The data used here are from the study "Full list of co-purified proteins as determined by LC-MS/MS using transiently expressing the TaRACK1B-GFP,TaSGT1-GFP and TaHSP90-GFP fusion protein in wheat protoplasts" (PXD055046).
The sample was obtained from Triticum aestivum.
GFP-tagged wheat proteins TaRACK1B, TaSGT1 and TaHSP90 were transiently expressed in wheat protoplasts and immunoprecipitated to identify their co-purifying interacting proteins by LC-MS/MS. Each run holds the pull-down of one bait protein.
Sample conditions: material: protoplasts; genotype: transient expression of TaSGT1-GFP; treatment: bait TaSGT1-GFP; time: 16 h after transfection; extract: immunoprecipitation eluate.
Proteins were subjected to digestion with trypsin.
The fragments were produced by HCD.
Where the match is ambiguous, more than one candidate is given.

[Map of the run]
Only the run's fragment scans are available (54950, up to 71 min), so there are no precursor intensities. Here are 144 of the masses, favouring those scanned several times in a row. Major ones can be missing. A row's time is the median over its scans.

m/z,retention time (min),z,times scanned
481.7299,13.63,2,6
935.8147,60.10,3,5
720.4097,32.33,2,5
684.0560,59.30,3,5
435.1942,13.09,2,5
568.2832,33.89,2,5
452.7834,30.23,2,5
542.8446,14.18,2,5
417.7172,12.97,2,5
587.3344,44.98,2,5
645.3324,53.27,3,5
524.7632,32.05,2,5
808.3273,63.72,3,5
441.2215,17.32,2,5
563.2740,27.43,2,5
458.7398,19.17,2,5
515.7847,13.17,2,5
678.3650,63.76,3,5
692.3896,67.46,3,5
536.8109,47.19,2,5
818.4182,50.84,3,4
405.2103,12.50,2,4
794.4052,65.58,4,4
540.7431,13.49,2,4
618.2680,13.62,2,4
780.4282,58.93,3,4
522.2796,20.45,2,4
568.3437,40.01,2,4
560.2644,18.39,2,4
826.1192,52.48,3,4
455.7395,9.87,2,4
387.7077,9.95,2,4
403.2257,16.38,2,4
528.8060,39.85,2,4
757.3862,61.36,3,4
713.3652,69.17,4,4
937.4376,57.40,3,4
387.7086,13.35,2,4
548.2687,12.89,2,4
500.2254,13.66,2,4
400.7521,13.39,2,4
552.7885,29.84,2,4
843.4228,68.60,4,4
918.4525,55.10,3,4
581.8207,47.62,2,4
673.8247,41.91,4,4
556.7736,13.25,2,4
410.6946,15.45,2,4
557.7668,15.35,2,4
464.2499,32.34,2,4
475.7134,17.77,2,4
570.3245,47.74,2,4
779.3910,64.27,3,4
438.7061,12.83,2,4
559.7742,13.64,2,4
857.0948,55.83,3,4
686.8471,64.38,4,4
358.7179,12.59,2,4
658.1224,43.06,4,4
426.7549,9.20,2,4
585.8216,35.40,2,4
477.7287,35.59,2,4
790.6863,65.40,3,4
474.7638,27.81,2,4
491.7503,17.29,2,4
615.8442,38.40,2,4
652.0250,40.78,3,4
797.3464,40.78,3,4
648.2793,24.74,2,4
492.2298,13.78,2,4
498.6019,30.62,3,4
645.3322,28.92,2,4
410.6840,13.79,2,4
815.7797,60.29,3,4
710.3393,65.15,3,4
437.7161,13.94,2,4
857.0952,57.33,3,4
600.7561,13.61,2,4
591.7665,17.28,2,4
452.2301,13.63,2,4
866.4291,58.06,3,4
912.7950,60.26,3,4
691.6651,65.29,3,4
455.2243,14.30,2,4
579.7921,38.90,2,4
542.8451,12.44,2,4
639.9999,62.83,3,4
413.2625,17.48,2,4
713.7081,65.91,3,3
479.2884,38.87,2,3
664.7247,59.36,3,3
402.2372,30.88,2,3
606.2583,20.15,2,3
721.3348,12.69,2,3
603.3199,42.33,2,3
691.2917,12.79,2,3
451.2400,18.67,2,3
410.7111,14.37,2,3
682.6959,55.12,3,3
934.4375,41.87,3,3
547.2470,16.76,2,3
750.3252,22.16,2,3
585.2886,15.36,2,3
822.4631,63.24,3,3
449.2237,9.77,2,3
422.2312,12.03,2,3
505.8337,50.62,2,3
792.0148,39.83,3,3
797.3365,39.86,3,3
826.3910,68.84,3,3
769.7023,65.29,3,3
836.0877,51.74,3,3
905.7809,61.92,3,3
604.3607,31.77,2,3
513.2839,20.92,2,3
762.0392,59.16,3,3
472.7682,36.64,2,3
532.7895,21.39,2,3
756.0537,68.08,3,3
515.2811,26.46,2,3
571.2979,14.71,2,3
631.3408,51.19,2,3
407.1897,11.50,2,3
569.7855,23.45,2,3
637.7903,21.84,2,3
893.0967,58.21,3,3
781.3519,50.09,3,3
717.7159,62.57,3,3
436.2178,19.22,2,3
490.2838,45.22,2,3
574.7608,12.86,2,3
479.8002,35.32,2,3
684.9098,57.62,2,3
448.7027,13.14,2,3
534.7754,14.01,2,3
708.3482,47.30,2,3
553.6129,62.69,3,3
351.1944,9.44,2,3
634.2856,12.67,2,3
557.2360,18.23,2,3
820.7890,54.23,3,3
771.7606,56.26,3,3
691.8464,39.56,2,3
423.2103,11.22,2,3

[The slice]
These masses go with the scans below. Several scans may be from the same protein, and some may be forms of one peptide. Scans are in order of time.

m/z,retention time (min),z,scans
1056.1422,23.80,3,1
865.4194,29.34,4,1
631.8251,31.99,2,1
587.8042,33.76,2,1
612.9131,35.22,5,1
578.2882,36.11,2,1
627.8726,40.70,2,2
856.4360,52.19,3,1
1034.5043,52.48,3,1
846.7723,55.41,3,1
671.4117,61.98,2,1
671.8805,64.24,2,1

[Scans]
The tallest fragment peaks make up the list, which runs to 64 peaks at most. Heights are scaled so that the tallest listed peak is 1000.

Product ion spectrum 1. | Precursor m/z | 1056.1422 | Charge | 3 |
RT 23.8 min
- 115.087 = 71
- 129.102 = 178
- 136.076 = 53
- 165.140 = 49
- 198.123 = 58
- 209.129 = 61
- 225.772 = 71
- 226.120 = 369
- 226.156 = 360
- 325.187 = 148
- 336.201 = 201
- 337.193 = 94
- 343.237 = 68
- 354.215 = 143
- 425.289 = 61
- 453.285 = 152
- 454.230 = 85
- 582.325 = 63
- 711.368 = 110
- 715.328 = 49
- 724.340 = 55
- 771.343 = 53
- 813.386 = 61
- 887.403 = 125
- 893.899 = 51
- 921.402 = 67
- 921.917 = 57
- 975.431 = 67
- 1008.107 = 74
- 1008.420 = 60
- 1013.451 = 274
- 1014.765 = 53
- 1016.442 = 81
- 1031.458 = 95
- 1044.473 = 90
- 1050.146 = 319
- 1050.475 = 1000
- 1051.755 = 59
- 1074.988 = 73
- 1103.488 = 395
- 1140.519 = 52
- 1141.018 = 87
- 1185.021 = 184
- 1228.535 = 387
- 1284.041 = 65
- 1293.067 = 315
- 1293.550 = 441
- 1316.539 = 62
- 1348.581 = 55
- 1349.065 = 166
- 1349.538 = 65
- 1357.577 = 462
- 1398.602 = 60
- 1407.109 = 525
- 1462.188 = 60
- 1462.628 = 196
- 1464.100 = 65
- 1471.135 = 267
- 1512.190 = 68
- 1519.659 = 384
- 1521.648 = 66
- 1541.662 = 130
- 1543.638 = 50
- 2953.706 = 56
Best candidate: KPQVEESYGSGYGSRPQGGGEEYGSAGYGGR [0.99]
Protein: Glycine-rich protein (A0A3B6RG09)
Labelled peaks: [(136.076, "immonium Y"), (198.123, "int(PQ-CO)"), (209.129, "b2-NH3"), (226.120, "int(PQ)"), (226.156, "b2"), (325.187, "int(PQV)"), (336.201, "b3-H2O"), (337.193, "b3-NH3"), (354.215, "b3"), (425.289, "a4"), (453.285, "b4"), (454.230, "int(PQVE)"), (582.325, "b5"), (711.368, "b6"), (724.340, "y8"), (771.343, "y16(2+)"), (813.386, "b15(2+)"), (887.403, "y9"), (921.402, "y19(2+)"), (1013.451, "y30(3+)"), (1016.442, "y10"), (1031.458, "y21(2+)"), (1050.146, "precursor-H2O(3+)"), (1050.475, "precursor-NH3(3+)"), (1074.988, "y22(2+)"), (1103.488, "y23(2+)"), (1140.519, "b22(2+)"), (1141.018, "b22(2+) M+1"), (1185.021, "y24(2+)"), (1228.535, "y25(2+)"), (1284.041, "y26-H2O(2+)"), (1293.067, "y26(2+)"), (1316.539, "y14"), (1348.581, "y27-H2O(2+)"), (1349.065, "y27-NH3(2+)"), (1357.577, "y27(2+)"), (1398.602, "y28-NH3(2+)"), (1407.109, "y28(2+)"), (1462.628, "y29-NH3(2+)"), (1471.135, "y29(2+)"), (1519.659, "y30(2+)"), (1541.662, "y16")]

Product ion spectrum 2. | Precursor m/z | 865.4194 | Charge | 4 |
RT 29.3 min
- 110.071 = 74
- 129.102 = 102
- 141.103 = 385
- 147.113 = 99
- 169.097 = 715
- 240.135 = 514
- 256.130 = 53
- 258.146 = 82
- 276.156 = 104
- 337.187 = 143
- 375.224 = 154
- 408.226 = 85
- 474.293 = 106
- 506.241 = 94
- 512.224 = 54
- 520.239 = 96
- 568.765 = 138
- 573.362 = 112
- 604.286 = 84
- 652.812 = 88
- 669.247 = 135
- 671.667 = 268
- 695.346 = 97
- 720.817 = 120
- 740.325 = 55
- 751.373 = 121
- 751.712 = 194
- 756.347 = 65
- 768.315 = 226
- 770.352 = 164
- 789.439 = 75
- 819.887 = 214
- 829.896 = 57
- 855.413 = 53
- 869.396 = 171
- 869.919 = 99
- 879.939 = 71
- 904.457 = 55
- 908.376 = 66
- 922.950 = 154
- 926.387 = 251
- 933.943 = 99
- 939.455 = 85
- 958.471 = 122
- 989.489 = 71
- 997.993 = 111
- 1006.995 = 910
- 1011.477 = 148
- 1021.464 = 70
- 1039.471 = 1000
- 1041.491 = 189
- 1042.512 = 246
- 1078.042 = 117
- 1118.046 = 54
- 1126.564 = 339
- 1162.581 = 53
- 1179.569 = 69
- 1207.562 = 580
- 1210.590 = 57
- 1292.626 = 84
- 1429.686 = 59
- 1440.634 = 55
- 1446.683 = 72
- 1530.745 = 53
Best candidate: DTEGEHVTGLPAPAAPASVQTHGGHHDTDVVVEK [0.99]
Protein: Dehydrin COR410 (COR410, P46524)
Labelled peaks: [(110.071, "immonium H"), (129.102, "y1-H2O"), (141.103, "int(PA-CO)"), (147.113, "y1"), (169.097, "int(PA)"), (240.135, "int(APA)"), (256.130, "int(PAS)"), (258.146, "y2-H2O"), (276.156, "y2"), (337.187, "int(PAPA)"), (375.224, "y3"), (408.226, "int(PAPAA)"), (474.293, "y4"), (520.239, "b10(2+)"), (568.765, "b11(2+)"), (573.362, "y5"), (604.286, "b12(2+)"), (652.812, "b13(2+)"), (669.247, "b6"), (671.667, "y19(3+)"), (695.346, "y20(3+)"), (740.325, "a7"), (751.373, "y22(3+)"), (751.712, "y22(3+) M+1"), (768.315, "b7"), (789.439, "y7"), (829.896, "y15(2+)"), (904.457, "y8"), (908.376, "b9-H2O"), (922.950, "y17(2+)"), (926.387, "b9"), (958.471, "y18(2+)"), (997.993, "y19-H2O(2+)"), (1006.995, "y19(2+)"), (1011.477, "a10"), (1021.464, "b10-H2O"), (1039.471, "b10"), (1042.512, "y20(2+)"), (1078.042, "y21(2+)"), (1118.046, "y22-NH3(2+)"), (1126.564, "y22(2+)"), (1179.569, "a12"), (1207.562, "b12"), (1292.626, "y12"), (1429.686, "y13"), (1446.683, "b15"), (1530.745, "y14")]

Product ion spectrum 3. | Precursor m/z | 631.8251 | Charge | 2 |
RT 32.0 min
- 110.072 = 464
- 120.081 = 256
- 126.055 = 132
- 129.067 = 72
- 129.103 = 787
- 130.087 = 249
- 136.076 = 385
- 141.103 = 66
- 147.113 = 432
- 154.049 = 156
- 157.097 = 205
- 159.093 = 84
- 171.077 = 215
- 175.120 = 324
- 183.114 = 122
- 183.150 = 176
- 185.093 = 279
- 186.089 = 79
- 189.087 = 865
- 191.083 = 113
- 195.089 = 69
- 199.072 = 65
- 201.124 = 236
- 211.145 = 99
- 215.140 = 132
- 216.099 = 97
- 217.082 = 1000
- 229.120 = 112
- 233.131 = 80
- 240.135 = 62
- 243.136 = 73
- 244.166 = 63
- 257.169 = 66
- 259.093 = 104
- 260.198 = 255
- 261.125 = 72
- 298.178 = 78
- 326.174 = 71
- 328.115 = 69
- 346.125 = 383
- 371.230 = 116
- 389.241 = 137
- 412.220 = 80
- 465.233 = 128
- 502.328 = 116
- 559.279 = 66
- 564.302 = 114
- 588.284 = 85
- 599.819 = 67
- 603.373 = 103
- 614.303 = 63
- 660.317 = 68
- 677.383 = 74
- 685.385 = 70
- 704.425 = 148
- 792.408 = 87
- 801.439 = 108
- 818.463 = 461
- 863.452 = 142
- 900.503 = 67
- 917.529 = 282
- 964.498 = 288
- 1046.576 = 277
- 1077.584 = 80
Best candidate: SEEVNTTLELK [0.99]
Protein: DNA ligase (LOC123181261, A0A3B5ZSX8)
Labelled peaks: [(129.103, "y1-H2O"), (130.087, "y1-NH3"), (147.113, "y1"), (189.087, "a2"), (199.072, "b2-H2O"), (201.124, "int(EV-CO)"), (215.140, "int(TL)"), (216.099, "int(NT)"), (217.082, "b2"), (229.120, "int(EV)"), (243.136, "int(LE)"), (259.093, "int(EE)"), (260.198, "y2"), (328.115, "b3-H2O"), (346.125, "b3"), (371.230, "y3-H2O"), (389.241, "y3"), (502.328, "y4"), (603.373, "y5"), (704.425, "y6"), (801.439, "y7-NH3"), (818.463, "y7"), (900.503, "y8-NH3"), (917.529, "y8"), (1046.576, "y9")]

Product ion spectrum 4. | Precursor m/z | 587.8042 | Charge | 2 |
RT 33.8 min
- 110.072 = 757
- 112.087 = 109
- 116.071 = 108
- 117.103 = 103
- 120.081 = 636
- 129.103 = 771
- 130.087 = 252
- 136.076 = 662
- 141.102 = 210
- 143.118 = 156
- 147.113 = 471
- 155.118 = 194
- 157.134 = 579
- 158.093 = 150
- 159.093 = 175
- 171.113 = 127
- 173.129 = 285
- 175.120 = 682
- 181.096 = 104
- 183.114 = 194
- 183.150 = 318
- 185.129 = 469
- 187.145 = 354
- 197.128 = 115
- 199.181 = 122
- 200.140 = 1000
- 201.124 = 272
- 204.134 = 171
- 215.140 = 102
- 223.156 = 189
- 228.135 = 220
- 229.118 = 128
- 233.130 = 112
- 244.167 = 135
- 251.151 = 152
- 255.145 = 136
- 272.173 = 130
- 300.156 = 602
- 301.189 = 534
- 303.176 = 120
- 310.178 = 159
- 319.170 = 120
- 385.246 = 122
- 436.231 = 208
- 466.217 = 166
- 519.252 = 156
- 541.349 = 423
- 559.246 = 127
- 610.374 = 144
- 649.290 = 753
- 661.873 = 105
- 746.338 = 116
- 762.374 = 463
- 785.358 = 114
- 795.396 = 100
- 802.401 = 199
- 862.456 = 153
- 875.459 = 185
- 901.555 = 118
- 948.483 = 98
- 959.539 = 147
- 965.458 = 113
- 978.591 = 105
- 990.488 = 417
Best candidate: ALDLISNESGR [0.99]
Protein: DNA ligase (LOC123181261, A0A3B5ZSX8)
Labelled peaks: [(112.087, "immonium R-NH3"), (157.134, "a2"), (158.093, "y1-NH3"), (175.120, "y1"), (185.129, "b2"), (300.156, "b3"), (319.170, "y3"), (649.290, "y6"), (762.374, "y7"), (875.459, "y8"), (990.488, "y9")]

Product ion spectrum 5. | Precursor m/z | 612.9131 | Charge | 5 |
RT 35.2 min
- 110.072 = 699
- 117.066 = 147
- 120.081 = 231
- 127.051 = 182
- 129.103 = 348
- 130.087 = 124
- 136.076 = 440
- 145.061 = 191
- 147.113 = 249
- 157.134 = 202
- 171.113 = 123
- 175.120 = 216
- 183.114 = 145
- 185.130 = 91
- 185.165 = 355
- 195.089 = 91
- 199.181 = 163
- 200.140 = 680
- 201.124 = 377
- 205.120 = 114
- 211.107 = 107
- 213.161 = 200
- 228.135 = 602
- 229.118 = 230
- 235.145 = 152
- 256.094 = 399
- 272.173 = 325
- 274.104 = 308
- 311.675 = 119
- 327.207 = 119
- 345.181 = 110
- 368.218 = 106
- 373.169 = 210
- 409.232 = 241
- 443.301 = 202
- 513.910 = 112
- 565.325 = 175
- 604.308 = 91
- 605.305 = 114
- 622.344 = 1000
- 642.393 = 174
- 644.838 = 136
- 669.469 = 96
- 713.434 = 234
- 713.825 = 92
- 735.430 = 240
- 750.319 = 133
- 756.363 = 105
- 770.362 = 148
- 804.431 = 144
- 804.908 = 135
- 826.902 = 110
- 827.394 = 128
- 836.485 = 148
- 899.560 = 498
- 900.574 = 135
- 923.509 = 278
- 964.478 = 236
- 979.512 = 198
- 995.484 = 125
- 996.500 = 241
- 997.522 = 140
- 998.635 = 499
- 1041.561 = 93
Best candidate: GSEVILGHDSHIHVYEHGGISTLGGVHPR [0.90]
Protein: low-specificity L-threonine aldolase (CFC21_069052, A0A9R1KQB4)
Labelled peaks: [(110.072, "immonium H"), (117.066, "a2"), (127.051, "b2-H2O"), (136.076, "immonium Y"), (145.061, "b2"), (175.120, "y1"), (205.120, "y3(2+)"), (228.135, "int(GGI)"), (256.094, "b3-H2O"), (272.173, "y2"), (274.104, "b3"), (311.675, "y6(2+)"), (327.207, "int(LGGV)"), (345.181, "a4"), (368.218, "y7(2+)"), (373.169, "b4"), (409.232, "y3"), (565.325, "y5"), (622.344, "y6"), (735.430, "y7"), (923.509, "y9"), (995.484, "b10")]

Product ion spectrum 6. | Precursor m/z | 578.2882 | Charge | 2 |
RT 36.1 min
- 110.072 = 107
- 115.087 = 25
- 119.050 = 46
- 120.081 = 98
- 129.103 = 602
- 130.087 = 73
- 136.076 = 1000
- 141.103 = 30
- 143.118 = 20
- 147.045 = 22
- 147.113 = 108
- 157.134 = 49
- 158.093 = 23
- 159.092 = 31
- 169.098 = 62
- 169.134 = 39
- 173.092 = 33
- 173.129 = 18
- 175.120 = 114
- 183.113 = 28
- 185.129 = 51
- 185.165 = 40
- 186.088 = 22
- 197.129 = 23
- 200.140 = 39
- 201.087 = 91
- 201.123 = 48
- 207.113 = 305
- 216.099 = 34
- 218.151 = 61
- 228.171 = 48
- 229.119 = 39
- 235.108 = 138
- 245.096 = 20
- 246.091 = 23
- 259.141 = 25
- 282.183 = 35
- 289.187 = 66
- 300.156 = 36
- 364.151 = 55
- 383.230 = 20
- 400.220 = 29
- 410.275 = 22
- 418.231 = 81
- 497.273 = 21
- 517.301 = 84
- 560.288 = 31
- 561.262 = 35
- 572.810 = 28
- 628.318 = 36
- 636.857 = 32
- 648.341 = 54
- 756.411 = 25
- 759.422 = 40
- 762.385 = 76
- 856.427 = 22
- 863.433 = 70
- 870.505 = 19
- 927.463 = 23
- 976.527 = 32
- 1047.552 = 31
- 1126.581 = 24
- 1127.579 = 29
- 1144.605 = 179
Best candidate: no confident match
Seems to contain ions of: YAEVKPALTNMVEAAK/3 at m/z 578.97, with y1 147.113, y2 218.151, b2 235.108, y3 289.187, b3 364.151, y4 418.231, y5 517.301, y6 648.341, y7 762.385, y8 863.433, y10 1047.552, y11 1144.605

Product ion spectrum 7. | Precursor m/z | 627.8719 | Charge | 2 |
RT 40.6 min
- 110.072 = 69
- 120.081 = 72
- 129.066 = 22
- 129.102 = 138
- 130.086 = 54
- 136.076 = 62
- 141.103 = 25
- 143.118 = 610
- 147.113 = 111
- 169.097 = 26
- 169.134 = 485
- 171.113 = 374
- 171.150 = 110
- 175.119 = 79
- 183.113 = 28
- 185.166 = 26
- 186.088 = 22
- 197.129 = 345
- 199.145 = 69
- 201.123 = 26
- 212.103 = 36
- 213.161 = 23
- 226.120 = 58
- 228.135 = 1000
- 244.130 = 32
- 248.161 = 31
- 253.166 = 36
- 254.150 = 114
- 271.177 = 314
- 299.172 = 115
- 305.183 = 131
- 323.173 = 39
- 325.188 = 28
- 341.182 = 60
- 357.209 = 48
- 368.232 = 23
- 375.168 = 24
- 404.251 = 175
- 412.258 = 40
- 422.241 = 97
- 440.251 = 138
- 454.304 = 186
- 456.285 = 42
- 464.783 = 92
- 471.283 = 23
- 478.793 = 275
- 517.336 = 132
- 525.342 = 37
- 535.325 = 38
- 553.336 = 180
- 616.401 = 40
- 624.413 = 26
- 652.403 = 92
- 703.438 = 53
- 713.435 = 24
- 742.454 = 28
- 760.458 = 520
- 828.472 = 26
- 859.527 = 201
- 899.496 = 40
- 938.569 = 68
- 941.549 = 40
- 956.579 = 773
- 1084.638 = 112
Best candidate: GIGAPVGSVIVGTK [0.99]
Protein: low-specificity L-threonine aldolase (CFC21_069052, A0A9R1KQB4)
Labelled peaks: [(129.066, "int(GA)"), (129.102, "y1-H2O"), (130.086, "y1-NH3"), (141.103, "int(AP-CO)"), (143.118, "a2"), (147.113, "y1"), (169.097, "int(AP)"), (169.134, "int(PV-CO)"), (171.113, "b2"), (185.166, "int(VI-CO)"), (197.129, "int(PV)"), (213.161, "int(VI)"), (226.120, "int(GAP)"), (228.135, "b3"), (244.130, "int(VGS)"), (248.161, "y2"), (254.150, "int(PVG)"), (271.177, "a4"), (299.172, "b4"), (305.183, "y3"), (325.188, "int(GAPV)"), (341.182, "int(PVGS)"), (404.251, "y4"), (440.251, "int(PVGSV)"), (478.793, "y10(2+)"), (517.336, "y5"), (553.336, "int(PVGSVI)"), (616.401, "y6"), (703.438, "y7"), (742.454, "y8-H2O"), (760.458, "y8"), (859.527, "y9"), (938.569, "y10-H2O"), (956.579, "y10"), (1084.638, "y12")]

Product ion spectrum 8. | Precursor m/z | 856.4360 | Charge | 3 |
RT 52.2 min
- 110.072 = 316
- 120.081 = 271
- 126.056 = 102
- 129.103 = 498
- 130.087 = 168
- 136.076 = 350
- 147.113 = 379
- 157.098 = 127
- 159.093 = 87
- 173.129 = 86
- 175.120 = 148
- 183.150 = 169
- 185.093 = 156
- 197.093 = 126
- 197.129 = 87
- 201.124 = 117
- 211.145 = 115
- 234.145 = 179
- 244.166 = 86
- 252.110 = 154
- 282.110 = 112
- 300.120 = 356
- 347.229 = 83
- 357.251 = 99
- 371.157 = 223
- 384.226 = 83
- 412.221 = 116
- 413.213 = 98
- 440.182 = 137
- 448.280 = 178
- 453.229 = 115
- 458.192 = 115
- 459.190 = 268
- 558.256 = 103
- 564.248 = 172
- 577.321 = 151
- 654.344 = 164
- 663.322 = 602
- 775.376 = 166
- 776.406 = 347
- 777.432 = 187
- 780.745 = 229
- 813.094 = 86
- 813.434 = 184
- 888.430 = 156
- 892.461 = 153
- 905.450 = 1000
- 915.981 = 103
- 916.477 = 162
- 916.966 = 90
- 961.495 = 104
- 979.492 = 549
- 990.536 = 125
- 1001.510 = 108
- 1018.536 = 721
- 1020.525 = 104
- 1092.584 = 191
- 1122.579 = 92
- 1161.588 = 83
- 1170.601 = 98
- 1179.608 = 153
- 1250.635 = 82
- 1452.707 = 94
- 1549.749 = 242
Best candidate: NHPSQVIEIPSDASLSDTVETLSK [0.99]
Protein: CBS domain-containing protein (CAMPLR22A2D_LOCUS2805, A0A9R1JG43)
Labelled peaks: [(110.072, "immonium H"), (129.103, "y1-H2O"), (130.087, "y1-NH3"), (147.113, "y1"), (157.098, "int(PS-CO)"), (173.129, "int(SL-CO)"), (183.150, "int(IP-CO)"), (185.093, "int(PS)"), (201.124, "int(SL)"), (211.145, "int(IP)"), (234.145, "y2"), (252.110, "b2"), (282.110, "int(PSD-H2O)"), (300.120, "int(PSD)"), (347.229, "y3"), (371.157, "int(PSDA)"), (412.221, "int(PSQV)"), (448.280, "y4"), (453.229, "b8(2+)"), (458.192, "int(PSDAS)"), (564.248, "b5"), (577.321, "y5"), (654.344, "int(PSQVIE)"), (663.322, "b6"), (775.376, "y15(2+)"), (776.406, "b7"), (777.432, "y7"), (888.430, "b8-NH3"), (892.461, "y8"), (905.450, "b8"), (961.495, "y9-H2O"), (979.492, "y9"), (990.536, "a9"), (1001.510, "b9-NH3"), (1018.536, "b9"), (1092.584, "y10"), (1161.588, "y11-H2O"), (1179.608, "y11"), (1250.635, "y12"), (1452.707, "y14"), (1549.749, "y15")]

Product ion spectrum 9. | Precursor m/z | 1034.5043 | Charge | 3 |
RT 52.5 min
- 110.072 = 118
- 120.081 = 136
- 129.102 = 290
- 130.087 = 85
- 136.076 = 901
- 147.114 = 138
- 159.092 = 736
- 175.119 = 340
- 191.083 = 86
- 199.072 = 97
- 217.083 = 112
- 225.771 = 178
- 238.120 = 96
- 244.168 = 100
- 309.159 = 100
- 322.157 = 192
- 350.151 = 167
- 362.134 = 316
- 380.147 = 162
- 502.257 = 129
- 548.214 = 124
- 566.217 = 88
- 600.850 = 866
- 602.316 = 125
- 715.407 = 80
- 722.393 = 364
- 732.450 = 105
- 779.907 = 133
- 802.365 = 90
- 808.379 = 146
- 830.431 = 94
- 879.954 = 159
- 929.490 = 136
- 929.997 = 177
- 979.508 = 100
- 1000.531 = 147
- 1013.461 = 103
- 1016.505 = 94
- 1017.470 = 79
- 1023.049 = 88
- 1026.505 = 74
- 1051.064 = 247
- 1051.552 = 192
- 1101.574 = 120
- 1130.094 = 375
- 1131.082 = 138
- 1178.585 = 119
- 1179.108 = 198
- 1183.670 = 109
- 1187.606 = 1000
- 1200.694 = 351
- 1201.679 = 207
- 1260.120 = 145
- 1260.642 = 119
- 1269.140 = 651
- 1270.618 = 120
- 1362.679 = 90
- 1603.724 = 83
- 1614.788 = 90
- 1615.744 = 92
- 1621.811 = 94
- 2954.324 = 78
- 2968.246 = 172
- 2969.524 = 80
Best candidate: ESYWYNGTGSVVTVDQDPNTRYPVVVR [0.99]
Protein: Uncharacterized protein (CFC21_068636, A0A9R1KPY1)
Labelled peaks: [(136.076, "immonium Y"), (159.092, "immonium W"), (175.119, "y1"), (199.072, "b2-H2O"), (217.083, "b2"), (322.157, "int(YW-CO)"), (350.151, "int(YW)"), (362.134, "b3-H2O"), (380.147, "b3"), (548.214, "b4-H2O"), (566.217, "b4"), (600.850, "y10(2+)"), (715.407, "y6-NH3"), (722.393, "y12(2+)"), (732.450, "y6"), (779.907, "y13(2+)"), (879.954, "y15(2+)"), (929.490, "y16(2+)"), (929.997, "y16(2+) M+1"), (1051.064, "y19(2+)"), (1101.574, "y20(2+)"), (1130.094, "y21(2+)"), (1178.585, "y22-NH3(2+)"), (1183.670, "y10-NH3"), (1200.694, "y10"), (1260.120, "y23-NH3(2+)")]

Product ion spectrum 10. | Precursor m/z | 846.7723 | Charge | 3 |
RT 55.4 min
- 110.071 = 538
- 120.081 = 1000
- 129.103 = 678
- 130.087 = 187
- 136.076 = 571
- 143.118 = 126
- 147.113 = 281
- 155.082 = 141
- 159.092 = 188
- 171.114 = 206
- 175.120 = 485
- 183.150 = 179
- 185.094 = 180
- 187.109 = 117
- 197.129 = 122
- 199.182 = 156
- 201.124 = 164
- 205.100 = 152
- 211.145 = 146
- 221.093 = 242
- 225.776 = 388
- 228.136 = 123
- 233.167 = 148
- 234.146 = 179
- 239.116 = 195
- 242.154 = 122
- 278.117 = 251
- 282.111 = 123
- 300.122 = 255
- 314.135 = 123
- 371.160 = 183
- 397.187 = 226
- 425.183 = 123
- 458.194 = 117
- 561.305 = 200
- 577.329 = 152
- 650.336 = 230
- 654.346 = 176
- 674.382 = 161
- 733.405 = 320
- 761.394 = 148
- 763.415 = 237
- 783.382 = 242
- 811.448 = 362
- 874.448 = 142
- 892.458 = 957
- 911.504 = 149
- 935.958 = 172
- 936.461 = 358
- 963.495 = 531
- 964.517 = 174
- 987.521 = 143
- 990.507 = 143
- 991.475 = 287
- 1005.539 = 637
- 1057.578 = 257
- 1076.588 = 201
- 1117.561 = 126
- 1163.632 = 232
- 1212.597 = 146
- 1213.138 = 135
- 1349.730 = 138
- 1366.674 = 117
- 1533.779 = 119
Best candidate: THPSQVIEIPSDASLADTVETLSK [0.90]
Protein: a variant or close relative of CBS domain-containing protein (CAMPLR22A2D_LOCUS2805, A0A9R1JG43)
Labelled peaks: [(110.071, "immonium H"), (129.103, "y1-H2O"), (130.087, "y1-NH3"), (147.113, "y1"), (234.146, "y2"), (239.116, "b2"), (282.111, "int(PSD-H2O)"), (300.122, "int(PSD)"), (371.160, "int(PSDA)"), (458.194, "int(PSDAS)"), (577.329, "y5"), (650.336, "b6"), (654.346, "int(PSQVIE)"), (763.415, "b7"), (874.448, "b8-H2O"), (892.458, "b8"), (963.495, "y9"), (987.521, "b9-H2O"), (1005.539, "b9"), (1076.588, "y10"), (1163.632, "y11"), (1533.779, "y15")]

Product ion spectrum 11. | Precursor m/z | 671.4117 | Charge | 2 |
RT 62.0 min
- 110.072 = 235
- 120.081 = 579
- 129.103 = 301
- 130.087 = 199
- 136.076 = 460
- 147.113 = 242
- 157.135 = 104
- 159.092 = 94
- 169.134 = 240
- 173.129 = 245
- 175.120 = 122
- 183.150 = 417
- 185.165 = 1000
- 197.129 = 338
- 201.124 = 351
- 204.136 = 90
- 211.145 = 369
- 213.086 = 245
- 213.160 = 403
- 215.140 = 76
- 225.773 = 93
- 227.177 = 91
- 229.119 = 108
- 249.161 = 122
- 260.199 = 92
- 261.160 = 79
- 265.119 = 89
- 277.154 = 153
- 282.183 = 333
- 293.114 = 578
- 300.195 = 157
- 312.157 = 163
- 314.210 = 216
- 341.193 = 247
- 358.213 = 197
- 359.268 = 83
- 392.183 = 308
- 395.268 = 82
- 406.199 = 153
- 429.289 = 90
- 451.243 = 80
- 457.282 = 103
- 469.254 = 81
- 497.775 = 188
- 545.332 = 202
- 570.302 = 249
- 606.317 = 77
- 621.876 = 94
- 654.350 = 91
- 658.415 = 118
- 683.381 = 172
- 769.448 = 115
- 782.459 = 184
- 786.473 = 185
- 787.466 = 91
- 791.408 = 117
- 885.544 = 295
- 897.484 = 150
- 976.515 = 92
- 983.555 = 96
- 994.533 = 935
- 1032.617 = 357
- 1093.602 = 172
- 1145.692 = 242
Best candidate: not identified

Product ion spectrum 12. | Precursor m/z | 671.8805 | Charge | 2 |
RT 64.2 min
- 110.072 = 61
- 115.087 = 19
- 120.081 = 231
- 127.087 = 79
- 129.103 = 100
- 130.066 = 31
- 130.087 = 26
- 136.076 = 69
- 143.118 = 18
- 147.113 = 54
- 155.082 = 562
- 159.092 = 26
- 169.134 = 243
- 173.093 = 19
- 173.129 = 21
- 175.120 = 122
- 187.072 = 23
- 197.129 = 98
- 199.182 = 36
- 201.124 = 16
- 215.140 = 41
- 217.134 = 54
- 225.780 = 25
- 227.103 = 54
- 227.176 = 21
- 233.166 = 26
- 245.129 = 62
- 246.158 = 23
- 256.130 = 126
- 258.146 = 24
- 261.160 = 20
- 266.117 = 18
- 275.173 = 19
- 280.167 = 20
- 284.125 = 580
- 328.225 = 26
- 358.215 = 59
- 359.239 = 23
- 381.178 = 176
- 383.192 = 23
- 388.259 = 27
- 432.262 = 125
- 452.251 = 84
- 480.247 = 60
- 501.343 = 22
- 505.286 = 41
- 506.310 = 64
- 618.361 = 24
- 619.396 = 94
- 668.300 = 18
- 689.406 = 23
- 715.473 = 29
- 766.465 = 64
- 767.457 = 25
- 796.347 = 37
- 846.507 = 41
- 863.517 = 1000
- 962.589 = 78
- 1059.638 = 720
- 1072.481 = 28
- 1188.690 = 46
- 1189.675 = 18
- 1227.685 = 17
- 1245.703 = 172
Best candidate: PGEPVPFLFLAR [0.99]
Protein: DNA ligase (LOC123181261, A0A3B5ZSX8)
Labelled peaks: [(120.081, "immonium F"), (127.087, "a2"), (155.082, "b2"), (169.134, "int(PV-CO)"), (175.120, "y1"), (187.072, "int(GE)"), (197.129, "int(PV)"), (217.134, "int(PF-CO)"), (227.103, "int(EP)"), (233.166, "int(FL-CO)"), (245.129, "int(PF)"), (246.158, "y2"), (256.130, "a3"), (261.160, "int(FL)"), (266.117, "b3-H2O"), (284.125, "b3"), (358.215, "int(PFL)"), (359.239, "y3"), (381.178, "b4"), (383.192, "int(GEPV)"), (432.262, "y7(2+)"), (452.251, "a5"), (480.247, "b5"), (505.286, "int(PFLF)"), (506.310, "y4"), (619.396, "y5"), (689.406, "int(PFLFLA)"), (766.465, "y6"), (863.517, "y7"), (962.589, "y8"), (1059.638, "y9"), (1188.690, "y10"), (1227.685, "y11-H2O"), (1245.703, "y11")]

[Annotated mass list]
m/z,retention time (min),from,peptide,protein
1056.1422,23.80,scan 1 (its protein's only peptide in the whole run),KPQVEESYGSGYGSRPQGGGEEYGSAGYGGR,Glycine-rich protein (A0A3B6RG09) (rests on one peptide)
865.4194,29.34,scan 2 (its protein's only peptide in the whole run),DTEGEHVTGLPAPAAPASVQTHGGHHDTDVVVEK,COR410 (rests on one peptide)
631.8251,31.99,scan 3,SEEVNTTLELK,DNA ligase (A0A3B5ZSX8)
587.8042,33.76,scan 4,ALDLISNESGR,DNA ligase (A0A3B5ZSX8)
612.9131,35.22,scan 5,GSEVILGHDSHIHVYEHGGISTLGGVHPR,low-specificity L-threonine aldolase (A0A9R1KQB4)
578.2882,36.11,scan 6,unknown,-
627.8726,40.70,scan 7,GIGAPVGSVIVGTK,low-specificity L-threonine aldolase (A0A9R1KQB4)
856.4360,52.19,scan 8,NHPSQVIEIPSDASLSDTVETLSK,CBS domain-containing protein (A0A9R1JG43)
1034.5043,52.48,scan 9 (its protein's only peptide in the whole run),ESYWYNGTGSVVTVDQDPNTRYPVVVR,Uncharacterized protein (A0A9R1KPY1) (rests on one peptide)
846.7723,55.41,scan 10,THPSQVIEIPSDASLADTVETLSK,a variant or close relative of CBS domain-containing protein (A0A9R1JG43)
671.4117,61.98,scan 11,unknown,-
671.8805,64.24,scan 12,PGEPVPFLFLAR,DNA ligase (A0A3B5ZSX8)

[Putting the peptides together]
- Scans 3, 4 and 12: 3 peptides of DNA ligase (LOC123181261, A0A3B5ZSX8). These scans cover residues 249-259 and 275-297 of its 893 residues.
- Scans 5 and 7: 2 peptides of low-specificity L-threonine aldolase (CFC21_069052, A0A9R1KQB4). These scans cover residues 78-106 and 208-221 of its 367 residues.
- Scans 8 and 10: 2 peptides of CBS domain-containing protein (CAMPLR22A2D_LOCUS2805, A0A9R1JG43) or of its close relatives.